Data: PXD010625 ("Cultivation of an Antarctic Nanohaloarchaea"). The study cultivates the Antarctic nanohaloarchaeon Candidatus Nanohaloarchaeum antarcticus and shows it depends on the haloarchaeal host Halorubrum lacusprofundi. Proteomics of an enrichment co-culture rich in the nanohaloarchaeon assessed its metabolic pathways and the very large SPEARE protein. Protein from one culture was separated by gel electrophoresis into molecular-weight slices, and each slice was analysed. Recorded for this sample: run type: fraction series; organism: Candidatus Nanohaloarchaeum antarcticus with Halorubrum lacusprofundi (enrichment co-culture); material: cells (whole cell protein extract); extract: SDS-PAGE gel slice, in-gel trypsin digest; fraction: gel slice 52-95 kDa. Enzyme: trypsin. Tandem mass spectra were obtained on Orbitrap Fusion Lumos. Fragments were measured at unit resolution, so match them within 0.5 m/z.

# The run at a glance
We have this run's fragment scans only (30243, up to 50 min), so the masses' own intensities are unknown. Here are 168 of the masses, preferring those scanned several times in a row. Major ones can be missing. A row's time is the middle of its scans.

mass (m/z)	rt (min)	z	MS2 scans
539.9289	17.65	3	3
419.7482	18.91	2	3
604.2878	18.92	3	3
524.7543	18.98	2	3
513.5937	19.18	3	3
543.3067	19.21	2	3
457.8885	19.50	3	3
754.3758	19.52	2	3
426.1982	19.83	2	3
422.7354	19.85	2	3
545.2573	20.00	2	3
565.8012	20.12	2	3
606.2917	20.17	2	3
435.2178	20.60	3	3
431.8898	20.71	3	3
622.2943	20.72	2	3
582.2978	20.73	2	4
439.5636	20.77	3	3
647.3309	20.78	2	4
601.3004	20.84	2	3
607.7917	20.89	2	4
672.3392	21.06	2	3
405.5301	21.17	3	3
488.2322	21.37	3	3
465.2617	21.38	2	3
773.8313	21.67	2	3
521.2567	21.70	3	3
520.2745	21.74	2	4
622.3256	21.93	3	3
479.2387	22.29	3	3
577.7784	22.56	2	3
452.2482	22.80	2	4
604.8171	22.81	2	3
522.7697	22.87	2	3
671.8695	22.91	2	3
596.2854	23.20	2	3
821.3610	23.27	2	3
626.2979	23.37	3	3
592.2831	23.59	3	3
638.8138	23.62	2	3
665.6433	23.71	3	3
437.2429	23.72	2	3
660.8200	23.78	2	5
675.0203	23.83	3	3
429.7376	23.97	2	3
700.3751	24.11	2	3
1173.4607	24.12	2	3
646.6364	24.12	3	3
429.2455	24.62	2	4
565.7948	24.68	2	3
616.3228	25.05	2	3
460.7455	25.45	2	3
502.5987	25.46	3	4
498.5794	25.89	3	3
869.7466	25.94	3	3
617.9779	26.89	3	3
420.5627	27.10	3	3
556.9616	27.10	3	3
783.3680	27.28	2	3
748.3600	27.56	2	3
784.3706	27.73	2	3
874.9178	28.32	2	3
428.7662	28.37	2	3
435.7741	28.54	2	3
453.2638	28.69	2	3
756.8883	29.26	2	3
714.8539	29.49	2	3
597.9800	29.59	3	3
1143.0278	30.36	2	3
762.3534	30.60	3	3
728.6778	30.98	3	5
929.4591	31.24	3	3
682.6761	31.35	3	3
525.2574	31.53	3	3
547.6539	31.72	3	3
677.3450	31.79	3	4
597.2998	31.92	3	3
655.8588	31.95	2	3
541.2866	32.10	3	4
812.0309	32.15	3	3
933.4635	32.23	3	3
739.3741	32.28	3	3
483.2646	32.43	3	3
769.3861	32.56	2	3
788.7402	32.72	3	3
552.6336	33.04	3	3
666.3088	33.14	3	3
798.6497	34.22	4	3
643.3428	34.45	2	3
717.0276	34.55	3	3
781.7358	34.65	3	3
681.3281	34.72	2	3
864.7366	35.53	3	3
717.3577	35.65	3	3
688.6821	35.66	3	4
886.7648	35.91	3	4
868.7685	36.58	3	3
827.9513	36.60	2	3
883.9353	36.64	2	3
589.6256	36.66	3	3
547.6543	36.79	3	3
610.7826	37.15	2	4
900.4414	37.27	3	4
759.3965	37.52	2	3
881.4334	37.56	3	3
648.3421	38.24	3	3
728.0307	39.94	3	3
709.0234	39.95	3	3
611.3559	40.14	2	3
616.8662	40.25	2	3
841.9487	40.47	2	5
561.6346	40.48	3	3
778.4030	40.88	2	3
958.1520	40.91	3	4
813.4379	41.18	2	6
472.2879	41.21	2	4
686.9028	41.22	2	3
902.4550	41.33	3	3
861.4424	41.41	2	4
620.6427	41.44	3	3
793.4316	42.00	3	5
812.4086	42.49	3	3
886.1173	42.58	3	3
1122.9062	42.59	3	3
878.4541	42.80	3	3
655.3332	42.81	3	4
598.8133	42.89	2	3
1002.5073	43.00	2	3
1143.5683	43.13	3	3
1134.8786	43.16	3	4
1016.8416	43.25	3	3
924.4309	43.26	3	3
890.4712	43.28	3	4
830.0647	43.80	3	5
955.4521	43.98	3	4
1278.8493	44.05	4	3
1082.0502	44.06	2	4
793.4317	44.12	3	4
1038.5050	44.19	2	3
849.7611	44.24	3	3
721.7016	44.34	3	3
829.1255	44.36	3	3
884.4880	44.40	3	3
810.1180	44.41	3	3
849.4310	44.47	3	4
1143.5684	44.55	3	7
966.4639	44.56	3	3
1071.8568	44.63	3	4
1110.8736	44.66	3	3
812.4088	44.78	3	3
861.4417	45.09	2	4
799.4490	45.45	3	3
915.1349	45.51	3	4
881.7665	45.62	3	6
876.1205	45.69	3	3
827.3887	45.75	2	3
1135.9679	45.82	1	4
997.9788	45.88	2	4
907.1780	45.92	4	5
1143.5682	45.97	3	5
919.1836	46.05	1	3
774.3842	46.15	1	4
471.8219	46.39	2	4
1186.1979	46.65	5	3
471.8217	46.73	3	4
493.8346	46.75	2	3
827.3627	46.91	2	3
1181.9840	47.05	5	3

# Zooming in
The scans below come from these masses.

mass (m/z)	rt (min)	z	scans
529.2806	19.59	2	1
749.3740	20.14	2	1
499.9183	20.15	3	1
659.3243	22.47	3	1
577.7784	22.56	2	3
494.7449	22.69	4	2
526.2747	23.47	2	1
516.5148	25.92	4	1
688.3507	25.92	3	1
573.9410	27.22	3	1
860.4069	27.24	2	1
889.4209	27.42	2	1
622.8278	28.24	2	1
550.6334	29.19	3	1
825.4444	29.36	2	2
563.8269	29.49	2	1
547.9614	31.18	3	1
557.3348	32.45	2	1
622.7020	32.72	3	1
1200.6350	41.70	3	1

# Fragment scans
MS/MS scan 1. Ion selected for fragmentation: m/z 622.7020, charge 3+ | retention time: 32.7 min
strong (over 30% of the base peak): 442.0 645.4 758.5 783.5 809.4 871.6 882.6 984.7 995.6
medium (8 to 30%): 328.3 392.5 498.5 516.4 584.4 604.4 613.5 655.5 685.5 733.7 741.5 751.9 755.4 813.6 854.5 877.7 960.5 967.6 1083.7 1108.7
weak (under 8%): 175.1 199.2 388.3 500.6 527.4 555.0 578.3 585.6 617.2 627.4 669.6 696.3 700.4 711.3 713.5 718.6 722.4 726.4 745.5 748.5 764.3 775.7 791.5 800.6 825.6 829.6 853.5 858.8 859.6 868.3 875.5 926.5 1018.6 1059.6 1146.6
Hits:
* RLVASGAQVILIEQNVR, probability 0.99
Marked peaks: y1 (175.1); b7(2+) (328.3); y3 (388.3); b8(2+) (392.5); b9(2+) (442.0); b10(2+) (498.5); y4 (516.4); b5 (527.4); b11(2+) (555.0); b6 (584.4); b6 13C (585.6); y5 (645.4); b7 (655.5); y6 (758.5); b8 (783.5); y7-18 (853.5); y7-17 (854.5); y7 (871.6); b9 (882.6); y8-17 or a10 (967.6); y8 (984.7); b10 (995.6); y9 (1083.7); b11 (1108.7)

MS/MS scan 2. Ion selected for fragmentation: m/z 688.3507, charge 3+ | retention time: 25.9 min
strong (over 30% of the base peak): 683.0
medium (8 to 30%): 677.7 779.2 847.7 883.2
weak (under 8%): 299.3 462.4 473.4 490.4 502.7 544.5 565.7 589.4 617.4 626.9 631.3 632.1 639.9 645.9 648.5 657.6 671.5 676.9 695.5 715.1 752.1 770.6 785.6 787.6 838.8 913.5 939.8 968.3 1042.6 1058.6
Hits:
* QGLAHQDRDEQQLANIAR, probability 0.99
Marked peaks: y5 (544.5); y17(3+) (645.9); y11-18(2+) (648.5); y12(2+) (715.1); y13(2+) (779.2); y7 (785.6); y14(2+) (847.7); y15(2+) (883.2); y16(2+) (939.8); y17(2+) (968.3)

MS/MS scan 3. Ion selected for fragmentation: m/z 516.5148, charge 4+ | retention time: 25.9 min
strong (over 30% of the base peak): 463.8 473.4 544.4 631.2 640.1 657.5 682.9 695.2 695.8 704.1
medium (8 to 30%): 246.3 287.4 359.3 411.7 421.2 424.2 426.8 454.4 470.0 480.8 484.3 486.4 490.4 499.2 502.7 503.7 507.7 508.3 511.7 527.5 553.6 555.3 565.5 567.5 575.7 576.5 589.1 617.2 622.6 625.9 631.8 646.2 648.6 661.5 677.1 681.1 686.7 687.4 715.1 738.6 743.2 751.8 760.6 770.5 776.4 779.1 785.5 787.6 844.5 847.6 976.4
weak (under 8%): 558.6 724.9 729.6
The same neutral mass as scan 2, in a different charge state and at about the same time. Recurring here: that scan's y5, y7, y12(2+), y13(2+) and y14(2+).
Hits:
* QGLAHQDRDEQQLANIAR, probability 0.99
Marked peaks: y2 (246.3); y3 (359.3); y4 (473.4); y5 (544.4); b11(2+) (640.1); y6 (657.5); b12(2+) (704.1); y12(2+) (715.1); b13(2+) (760.6); y13(2+) (779.1); y7 (785.5); y14(2+) (847.6)

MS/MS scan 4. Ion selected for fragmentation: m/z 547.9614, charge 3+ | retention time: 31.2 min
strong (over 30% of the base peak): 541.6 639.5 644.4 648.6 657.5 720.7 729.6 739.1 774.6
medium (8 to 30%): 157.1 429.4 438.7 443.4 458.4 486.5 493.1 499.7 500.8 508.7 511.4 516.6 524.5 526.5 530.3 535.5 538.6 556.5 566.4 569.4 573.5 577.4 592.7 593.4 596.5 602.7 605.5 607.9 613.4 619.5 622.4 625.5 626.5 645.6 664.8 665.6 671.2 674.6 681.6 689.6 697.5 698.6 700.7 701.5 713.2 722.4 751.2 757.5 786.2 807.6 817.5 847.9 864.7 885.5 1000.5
Hits:
* AIEHRDYLADIGLR, probability 0.99
Marked peaks: y1-18 or a2 (157.1); b7(2+) (443.4); y4 (458.4); b9-18(2+) (526.5); b9(2+) (535.5); y5 (573.5); y10(2+) (596.5); y6 (644.4); y6 13C (645.6); y11(2+) (664.8); b6 (722.4); y12(2+) (729.6); y7 (757.5); y13(2+) (786.2); b7 (885.5)

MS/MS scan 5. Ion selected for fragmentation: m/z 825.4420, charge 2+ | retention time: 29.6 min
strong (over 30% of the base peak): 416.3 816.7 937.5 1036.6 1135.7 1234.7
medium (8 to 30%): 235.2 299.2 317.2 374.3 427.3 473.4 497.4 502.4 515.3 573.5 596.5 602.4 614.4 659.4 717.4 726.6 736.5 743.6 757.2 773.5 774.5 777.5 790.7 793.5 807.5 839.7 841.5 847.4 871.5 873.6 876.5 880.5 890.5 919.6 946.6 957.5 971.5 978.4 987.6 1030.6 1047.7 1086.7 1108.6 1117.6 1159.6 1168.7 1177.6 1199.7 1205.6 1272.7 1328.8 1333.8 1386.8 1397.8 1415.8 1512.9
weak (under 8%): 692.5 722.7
Hits:
* STQVVVVGSGYAGAGAVK, probability 0.90
Marked peaks: b3-18 or y3-18 (299.2); b3 or y3 (317.2); y4 (374.3); b4 (416.3); y5-18 (427.3); b5-18 (497.4); y6 (502.4); b5 (515.3); y7 (573.5); b6-18 (596.5); b6 (614.4); y16-18(2+) (722.7); y8 (736.5); y9 (793.5); prec-18(2+) (816.7); y10 (880.5); y11-18 (919.6); y11 (937.5); y12 (1036.6); y13 (1135.7); b13 (1205.6); y14 (1234.7); y15 (1333.8); b16-18 (1386.8)

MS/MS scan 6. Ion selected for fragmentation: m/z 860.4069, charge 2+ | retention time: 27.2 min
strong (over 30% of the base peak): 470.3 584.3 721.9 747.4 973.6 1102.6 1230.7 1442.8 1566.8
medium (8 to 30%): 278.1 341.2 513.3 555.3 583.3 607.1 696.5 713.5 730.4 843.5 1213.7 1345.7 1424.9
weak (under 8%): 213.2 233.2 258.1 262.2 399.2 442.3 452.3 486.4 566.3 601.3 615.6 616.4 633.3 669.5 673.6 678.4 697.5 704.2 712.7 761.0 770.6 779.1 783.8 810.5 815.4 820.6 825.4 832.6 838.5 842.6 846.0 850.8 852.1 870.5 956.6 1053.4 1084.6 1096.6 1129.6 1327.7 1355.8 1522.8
Hits:
* YNPDQEIIYANHSR, probability 0.99
Marked peaks: y2 (262.2); b2 (278.1); y3 (399.2); y4 (513.3); y5-18 (566.3); y5 (584.3); b5-17 (601.3); y10-18(2+) (607.1); y11(2+) (673.6); y12(2+) (721.9); b6-17 or y6-17 (730.4); y6 (747.4); y13(2+) (779.1); y7-17 or b7-17 (843.5); y8 (973.6); y9-18 (1084.6); y9 (1102.6); y10-17 (1213.7); y10 (1230.7); y11-18 (1327.7); y11 (1345.7); y12-18 (1424.9); y12 (1442.8)

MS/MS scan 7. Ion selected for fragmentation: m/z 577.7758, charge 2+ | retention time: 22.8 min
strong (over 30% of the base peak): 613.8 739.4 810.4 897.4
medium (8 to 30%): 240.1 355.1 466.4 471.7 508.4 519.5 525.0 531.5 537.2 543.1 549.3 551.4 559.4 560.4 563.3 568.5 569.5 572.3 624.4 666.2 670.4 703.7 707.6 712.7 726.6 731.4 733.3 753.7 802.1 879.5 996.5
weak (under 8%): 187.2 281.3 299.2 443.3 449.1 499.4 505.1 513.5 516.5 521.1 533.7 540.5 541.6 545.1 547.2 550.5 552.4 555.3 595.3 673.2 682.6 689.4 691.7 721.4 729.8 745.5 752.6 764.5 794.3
Hits:
* GTVSADSAYAGR, probability 0.99
Marked peaks: b3-18 (240.1); y4 (466.4); y5 (537.2); y11(2+) (549.3); y6 (624.4); b8 (689.4); y7-18 (721.4); y7 (739.4); y8 (810.4); y9-18 (879.5); y9 (897.4); y10 (996.5)

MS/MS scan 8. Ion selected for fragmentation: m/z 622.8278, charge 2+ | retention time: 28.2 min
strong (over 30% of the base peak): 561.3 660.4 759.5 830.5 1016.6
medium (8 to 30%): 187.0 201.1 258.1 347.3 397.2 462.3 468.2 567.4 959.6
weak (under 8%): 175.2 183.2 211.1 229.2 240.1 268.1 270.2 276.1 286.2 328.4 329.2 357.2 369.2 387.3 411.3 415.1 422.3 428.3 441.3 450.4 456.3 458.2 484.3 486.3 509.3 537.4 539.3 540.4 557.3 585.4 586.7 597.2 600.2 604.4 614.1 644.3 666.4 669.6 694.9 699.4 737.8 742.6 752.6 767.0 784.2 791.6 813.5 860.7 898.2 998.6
Hits:
* EVGEAVVVDATR, probability 0.99
Marked peaks: a2 (201.1); b2-18 (211.1); b2 (229.2); a3 or y2-18 (258.1); b3-18 (268.1); b3 (286.2); y3 (347.3); a4 (387.3); b4-18 (397.2); b4 (415.1); y4 (462.3); b5-18 (468.2); b5 (486.3); a6 (557.3); y5 (561.3); b6-18 (567.4); b6 (585.4); y6 (660.4); b7-18 (666.4); y7 (759.5); y8 (830.5); y9 (959.6); y10-18 (998.6); y10 (1016.6)

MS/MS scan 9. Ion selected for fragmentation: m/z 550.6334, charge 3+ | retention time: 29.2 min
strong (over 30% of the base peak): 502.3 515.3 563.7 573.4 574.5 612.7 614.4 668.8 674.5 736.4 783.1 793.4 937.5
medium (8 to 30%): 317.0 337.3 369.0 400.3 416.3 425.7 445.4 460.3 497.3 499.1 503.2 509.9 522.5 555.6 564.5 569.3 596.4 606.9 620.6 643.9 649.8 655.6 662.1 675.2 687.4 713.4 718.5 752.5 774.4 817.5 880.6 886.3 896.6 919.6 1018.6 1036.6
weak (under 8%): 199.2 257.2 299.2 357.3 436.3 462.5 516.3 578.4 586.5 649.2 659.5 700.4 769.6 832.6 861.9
The same neutral mass as scan 5, in a different charge state and at about the same time. The peaks in common include scan 5's b6, y6, y7, y8, y9, y10, y11 and y12.
Hits:
* STQVVVVGSGYAGAGAVK, probability 0.99
Marked peaks: b4 (416.3); y5 (445.4); y11-18(2+) (460.3); b5-18 (497.3); y6 (502.3); y6 13C (503.2); y12-18(2+) (509.9); b5 (515.3); b5 13C (516.3); y7 (573.4); a6 (586.5); b6-18 (596.4); b6 (614.4); b7 (713.4); y8-18 (718.5); y8 (736.4); b8-18 or b17(2+) (752.5); y9 (793.4); y10 (880.6); y11 (937.5); y12-18 (1018.6); y12 (1036.6)

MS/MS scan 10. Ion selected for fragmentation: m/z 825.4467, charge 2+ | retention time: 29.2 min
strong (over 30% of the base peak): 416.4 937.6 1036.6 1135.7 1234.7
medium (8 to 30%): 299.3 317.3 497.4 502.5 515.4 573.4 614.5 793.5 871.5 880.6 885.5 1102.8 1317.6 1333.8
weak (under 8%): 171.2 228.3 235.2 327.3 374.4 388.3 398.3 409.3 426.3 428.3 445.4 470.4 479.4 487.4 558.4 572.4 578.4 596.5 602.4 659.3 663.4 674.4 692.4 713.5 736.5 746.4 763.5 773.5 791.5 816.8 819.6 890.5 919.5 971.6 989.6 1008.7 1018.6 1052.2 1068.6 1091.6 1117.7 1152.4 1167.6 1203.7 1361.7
Same neutral mass as scan 9, in a different charge state and at about the same time. The peaks in common include that scan's y5, y6, y7, y8, y9, y10, y11 and y12.
Hits:
* STQVVVVGSGYAGAGAVK, probability 0.99
Marked peaks: b2-18 (171.2); y2-18 (228.3); b3-18 (299.3); b3 or y3 (317.3); y4 (374.4); a4 (388.3); b4-18 (398.3); b4 (416.4); y5-17 (428.3); y5 (445.4); a5 (487.4); b5-18 (497.4); y6 (502.5); b5 (515.4); y7 (573.4); b6-18 (596.5); b6 (614.5); b7 (713.5); y8 (736.5); y9 (793.5); y10 (880.6); y11-18 (919.5); y11 (937.6); y12-18 (1018.6); y12 (1036.6); y13-18 (1117.7); y13 (1135.7); y14 (1234.7); y15 (1333.8)

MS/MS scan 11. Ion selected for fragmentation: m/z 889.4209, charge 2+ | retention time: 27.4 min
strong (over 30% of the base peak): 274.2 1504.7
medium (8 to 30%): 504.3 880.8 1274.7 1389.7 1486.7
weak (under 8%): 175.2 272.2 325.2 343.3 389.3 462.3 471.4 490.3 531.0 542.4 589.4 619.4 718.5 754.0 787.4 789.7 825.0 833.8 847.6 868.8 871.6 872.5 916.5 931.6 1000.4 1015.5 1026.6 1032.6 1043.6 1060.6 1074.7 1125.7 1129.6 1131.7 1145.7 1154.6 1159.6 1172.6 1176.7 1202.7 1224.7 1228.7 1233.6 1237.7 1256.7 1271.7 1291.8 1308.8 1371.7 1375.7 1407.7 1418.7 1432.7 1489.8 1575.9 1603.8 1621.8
Hits:
* EAAAFVEGREVDDDVR, probability 0.99
Marked peaks: y1 (175.2); b3 (272.2); y2 (274.2); y3 (389.3); b5 (490.3); y4 (504.3); y5 (619.4); y13(2+) (754.0); y15(2+) (825.0); y7 (847.6); prec-18(2+) (880.8); b9 (931.6); b11 (1159.6); y10-17 (1172.6); b12-18 (1256.7); y11-17 (1271.7); b12 (1274.7); b13-18 (1371.7); b13 (1389.7); y12-17 (1418.7); b14-18 (1486.7); b14 (1504.7); b15 (1603.8)

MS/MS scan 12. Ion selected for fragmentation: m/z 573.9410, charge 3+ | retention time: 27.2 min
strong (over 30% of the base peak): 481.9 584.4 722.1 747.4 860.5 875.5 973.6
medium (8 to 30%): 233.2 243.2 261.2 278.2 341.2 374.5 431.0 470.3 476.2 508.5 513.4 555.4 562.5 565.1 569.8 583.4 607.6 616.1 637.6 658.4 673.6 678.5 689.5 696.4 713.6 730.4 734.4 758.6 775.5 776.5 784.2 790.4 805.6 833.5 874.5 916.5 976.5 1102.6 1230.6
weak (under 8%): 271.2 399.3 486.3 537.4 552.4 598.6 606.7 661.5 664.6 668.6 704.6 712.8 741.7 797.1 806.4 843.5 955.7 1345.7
Same neutral mass as scan 6, in a different charge state and at about the same time. Shared peaks include scan 6's y4, y5, y6, y9, y10, y11, y11(2+) and y12(2+).
Hits:
* YNPDQEIIYANHSR, probability 0.99
Marked peaks: b2-17 (261.2); b2 (278.2); y6(2+) or b6(2+) (374.5); y3 (399.3); y7(2+) or b7(2+) (431.0); y12(3+) (481.9); y4 (513.4); y5 (584.4); y10(2+) (616.1); b11(2+) (661.5); y11-18(2+) (664.6); y11(2+) (673.6); y12(2+) (722.1); y6 (747.4); y7 or b7 (860.5); y8 or b8 (973.6); y9 (1102.6); y10 (1230.6); y11 (1345.7)

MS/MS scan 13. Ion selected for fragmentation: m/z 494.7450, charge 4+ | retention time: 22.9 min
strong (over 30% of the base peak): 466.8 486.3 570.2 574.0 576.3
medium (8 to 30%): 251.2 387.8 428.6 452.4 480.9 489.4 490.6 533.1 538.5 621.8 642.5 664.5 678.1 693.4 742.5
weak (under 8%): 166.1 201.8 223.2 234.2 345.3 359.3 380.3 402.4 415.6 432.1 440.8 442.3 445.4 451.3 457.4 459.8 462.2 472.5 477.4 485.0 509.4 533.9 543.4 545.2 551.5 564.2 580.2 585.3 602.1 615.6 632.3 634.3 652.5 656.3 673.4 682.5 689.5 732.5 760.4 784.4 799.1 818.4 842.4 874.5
Hits:
* LHELEAHADADTAAEARR, probability 0.99
Marked peaks: a2 (223.2); b2 (251.2); b3 (380.3); y7(2+) (387.8); y3 (402.4); y12(3+) (428.6); y13(3+) (452.4); y9(2+) (480.9); prec-18(4+) (490.6); y15(3+) (533.1); y10(2+) (538.5); y11(2+) (574.0); y16(3+) (576.3); y17(3+) (621.8); y12(2+) (642.5); b12(2+) (652.5); y6 (673.4); y13(2+) (678.1); b6 (693.4); y14(2+) (742.5); y15(2+) (799.1)

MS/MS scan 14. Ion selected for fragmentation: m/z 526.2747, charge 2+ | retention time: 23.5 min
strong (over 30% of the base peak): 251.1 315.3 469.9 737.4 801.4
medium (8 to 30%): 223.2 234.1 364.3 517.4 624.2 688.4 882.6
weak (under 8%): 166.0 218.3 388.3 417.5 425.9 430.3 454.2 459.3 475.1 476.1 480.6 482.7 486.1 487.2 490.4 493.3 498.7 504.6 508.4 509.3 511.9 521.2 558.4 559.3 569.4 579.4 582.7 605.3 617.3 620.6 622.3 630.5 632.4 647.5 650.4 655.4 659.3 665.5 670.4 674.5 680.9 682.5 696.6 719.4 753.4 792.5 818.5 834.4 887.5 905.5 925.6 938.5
Hits:
* LHIEEDPAK, probability 0.99
Marked peaks: y2 (218.3); a2 (223.2); b2-17 (234.1); b2 (251.1); y3 (315.3); b3 (364.3); y4 (430.3); y8(2+) (469.9); b4 (493.3); prec-18(2+) (517.4); y5 (559.3); b5 (622.3); y6-18 (670.4); y6 (688.4); b6-18 (719.4); b6 (737.4); y7 (801.4); b7 (834.4); b8-18 (887.5); b8 (905.5); y8 (938.5)

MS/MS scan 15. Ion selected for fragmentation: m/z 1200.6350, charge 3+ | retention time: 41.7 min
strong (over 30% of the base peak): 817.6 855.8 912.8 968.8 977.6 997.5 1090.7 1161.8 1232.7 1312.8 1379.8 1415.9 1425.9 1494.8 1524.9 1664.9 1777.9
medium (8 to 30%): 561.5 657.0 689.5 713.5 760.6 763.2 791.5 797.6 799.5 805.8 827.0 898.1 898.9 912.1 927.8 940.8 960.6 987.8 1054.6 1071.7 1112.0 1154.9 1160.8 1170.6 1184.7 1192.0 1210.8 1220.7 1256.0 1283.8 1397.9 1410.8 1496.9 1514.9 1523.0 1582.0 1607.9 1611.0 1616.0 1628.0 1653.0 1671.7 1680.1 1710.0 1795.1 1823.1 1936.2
Hits:
* IKQSVEDADRAVIVGAGLLGIDFAAIC(+57.02)GAQDVEAK, probability 0.99
Marked peaks: y5 (561.5); b12(2+) (657.0); y6 (689.5); b13(2+) (713.5); y7 (760.6); b14(2+) (763.2); b15(2+) (791.5); y8-18 (799.5); y8 (817.6); b16(2+) (827.0); b17(2+) (855.8); b18(2+) (912.1); b19(2+) (968.8); y9 (977.6); b20(2+) (997.5); y10 (1090.7); y11 (1161.8); b23(2+) (1184.7); y12 (1232.7); b25(2+) (1256.0); b12 (1312.8); y13 (1379.8); a13 (1397.9); b13 (1425.9); y14 (1494.8); a14 (1496.9); y30(2+) (1523.0); b14 (1524.9); b15 (1582.0); y15 (1607.9); y32(2+) (1616.0); b16 (1653.0); y16 (1664.9); y33(2+) (1680.1); b17 (1710.0); y17 (1777.9); b18 (1823.1); b19 (1936.2)

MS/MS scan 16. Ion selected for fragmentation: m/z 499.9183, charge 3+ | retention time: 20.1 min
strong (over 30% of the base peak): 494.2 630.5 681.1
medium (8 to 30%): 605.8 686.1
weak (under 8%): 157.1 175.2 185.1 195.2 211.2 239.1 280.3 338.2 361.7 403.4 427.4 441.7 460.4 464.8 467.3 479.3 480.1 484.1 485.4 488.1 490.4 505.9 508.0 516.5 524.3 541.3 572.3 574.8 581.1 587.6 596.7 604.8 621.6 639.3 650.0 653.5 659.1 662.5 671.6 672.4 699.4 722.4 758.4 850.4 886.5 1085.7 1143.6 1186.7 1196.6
Hits:
* HTVEQQSERLDR, probability 0.99
Marked peaks: y1-18 (157.1); y1 (175.2); b2 (239.1); prec-18(3+) (494.2); y8(2+) (516.5); y4-18 (541.3); y9(2+) (581.1); b10(2+) (604.8); y10(2+) (630.5); b11-18(2+) (653.5); b11(2+) (662.5); y11(2+) (681.1); y6-17 (758.4)

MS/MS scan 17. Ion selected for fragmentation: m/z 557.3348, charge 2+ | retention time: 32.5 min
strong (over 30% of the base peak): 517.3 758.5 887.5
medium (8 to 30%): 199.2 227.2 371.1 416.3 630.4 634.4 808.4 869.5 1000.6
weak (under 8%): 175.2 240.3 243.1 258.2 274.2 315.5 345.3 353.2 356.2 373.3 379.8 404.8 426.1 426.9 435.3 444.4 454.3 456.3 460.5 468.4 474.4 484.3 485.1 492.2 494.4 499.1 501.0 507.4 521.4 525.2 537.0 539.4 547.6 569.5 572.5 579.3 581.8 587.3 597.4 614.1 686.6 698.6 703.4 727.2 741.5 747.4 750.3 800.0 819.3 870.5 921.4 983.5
Hits:
* ILEQLTAAVR, probability 0.99
Marked peaks: y1 (175.2); a2 (199.2); b2 (227.2); y2 (274.2); y3 (345.3); b3 (356.2); y7(2+) (379.8); y4 (416.3); y8(2+) (444.4); a4 (456.3); b4 (484.3); y9(2+) (501.0); y5 (517.3); b5-18 (579.3); b5 (597.4); y6 (630.4); y7 (758.5); y8-18 (869.5); y8 (887.5); y9-17 (983.5); y9 (1000.6)

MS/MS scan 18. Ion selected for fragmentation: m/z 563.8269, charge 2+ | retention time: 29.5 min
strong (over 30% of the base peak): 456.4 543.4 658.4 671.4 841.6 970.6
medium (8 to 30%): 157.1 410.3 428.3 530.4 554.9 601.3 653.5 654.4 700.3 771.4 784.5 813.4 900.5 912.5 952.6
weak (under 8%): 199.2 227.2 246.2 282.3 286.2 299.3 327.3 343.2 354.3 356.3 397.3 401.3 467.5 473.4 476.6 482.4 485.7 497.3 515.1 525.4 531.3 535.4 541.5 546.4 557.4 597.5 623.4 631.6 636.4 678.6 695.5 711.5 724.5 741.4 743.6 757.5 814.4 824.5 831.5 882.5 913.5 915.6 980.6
Hits: unassigned

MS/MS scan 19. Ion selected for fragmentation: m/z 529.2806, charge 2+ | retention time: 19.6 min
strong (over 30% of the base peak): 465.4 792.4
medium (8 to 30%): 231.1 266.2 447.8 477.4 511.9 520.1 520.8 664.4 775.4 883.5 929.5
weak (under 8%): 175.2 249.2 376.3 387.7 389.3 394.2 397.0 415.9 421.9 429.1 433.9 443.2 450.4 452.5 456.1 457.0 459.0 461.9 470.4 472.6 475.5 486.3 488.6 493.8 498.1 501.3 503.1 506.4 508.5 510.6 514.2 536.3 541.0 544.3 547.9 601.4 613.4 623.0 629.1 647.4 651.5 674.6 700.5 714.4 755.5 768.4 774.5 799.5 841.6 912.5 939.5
Hits:
* KHQQFVDR, probability 0.99
Marked peaks: y1 (175.2); b2-17 (249.2); b2 (266.2); b3-18 (376.3); y3 (389.3); b3 (394.2); y7(2+) (465.4); prec-18(2+) (520.1); y4 (536.3); y5-17 (647.4); y5 (664.4); b6 (768.4); y6-18 (774.5); y6-17 (775.4); y6 (792.4); b7 (883.5); y7-17 (912.5); y7 (929.5)

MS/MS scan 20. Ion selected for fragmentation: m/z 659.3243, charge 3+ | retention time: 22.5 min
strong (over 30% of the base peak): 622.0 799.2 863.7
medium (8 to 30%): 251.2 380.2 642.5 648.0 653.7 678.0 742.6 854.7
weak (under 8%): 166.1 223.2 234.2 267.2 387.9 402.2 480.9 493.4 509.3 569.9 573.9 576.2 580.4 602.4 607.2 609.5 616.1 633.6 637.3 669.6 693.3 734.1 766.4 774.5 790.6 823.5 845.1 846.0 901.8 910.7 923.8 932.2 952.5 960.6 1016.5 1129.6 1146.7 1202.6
The same neutral mass as scan 13, at another charge and at about the same time. Recurring here: scan 13's y9(2+), y11(2+), y12(2+), y13(2+), y14(2+), y15(2+), y16(3+) and y17(3+).
Hits:
* LHELEAHADADTAAEARR, probability 0.99
Marked peaks: y2(2+) (166.1); a2 (223.2); b2 (251.2); b3 (380.2); y7(2+) (387.9); y9(2+) (480.9); b4 (493.4); y11(2+) (573.9); y16(3+) (576.2); y17(3+) (622.0); y12(2+) (642.5); prec-18(3+) (653.7); y13(2+) (678.0); y14(2+) (742.6); y7 (774.5); y15(2+) (799.2); y16-18(2+) (854.7); y16(2+) (863.7); y17(2+) (932.2); y9 (960.6); b9 (1016.5); y11 (1146.7); b11 (1202.6)

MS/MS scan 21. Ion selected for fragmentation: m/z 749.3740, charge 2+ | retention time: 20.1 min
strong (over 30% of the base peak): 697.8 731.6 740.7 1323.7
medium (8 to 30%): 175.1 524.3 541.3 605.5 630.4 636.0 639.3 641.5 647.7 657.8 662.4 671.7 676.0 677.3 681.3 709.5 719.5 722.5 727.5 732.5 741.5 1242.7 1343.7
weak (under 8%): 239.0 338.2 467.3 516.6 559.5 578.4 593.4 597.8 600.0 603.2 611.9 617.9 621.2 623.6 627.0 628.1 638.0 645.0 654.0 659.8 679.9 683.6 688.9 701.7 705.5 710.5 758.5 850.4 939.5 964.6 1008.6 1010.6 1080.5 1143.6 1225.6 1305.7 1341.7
Same neutral mass as scan 16, at another charge and at about the same time. The peaks in common include that scan's b2, b11(2+), y1, y10(2+) and y11(2+).
Hits:
* HTVEQQSERLDR, probability 0.98
Marked peaks: y1 (175.1); b2 (239.0); b3 (338.2); b4 (467.3); y4-18 (541.3); y4 (559.5); b5-17 (578.4); y10(2+) (630.4); b11(2+) (662.4); y11(2+) (681.3); b6-18 (705.5); prec-18(2+) (740.7); b8 (939.5); y9-17 (1143.6); y10-17 (1242.7); b11-18 (1305.7); b11 (1323.7); y11-17 (1343.7)

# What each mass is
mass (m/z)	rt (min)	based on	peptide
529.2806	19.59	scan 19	KHQQFVDR
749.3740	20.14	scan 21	HTVEQQSERLDR
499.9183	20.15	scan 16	HTVEQQSERLDR
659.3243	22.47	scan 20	LHELEAHADADTAAEARR
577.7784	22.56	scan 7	GTVSADSAYAGR
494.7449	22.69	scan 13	LHELEAHADADTAAEARR
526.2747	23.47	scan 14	LHIEEDPAK
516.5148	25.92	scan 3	QGLAHQDRDEQQLANIAR
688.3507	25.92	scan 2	QGLAHQDRDEQQLANIAR
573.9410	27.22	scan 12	YNPDQEIIYANHSR
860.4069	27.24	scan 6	YNPDQEIIYANHSR
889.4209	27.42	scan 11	EAAAFVEGREVDDDVR
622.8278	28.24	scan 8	EVGEAVVVDATR
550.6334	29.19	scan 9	STQVVVVGSGYAGAGAVK
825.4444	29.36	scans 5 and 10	STQVVVVGSGYAGAGAVK
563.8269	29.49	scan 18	unknown
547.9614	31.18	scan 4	AIEHRDYLADIGLR
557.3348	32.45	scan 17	ILEQLTAAVR
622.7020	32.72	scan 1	RLVASGAQVILIEQNVR
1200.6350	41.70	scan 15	IKQSVEDADRAVIVGAGLLGIDFAAIC(+57.02)GAQDVEAK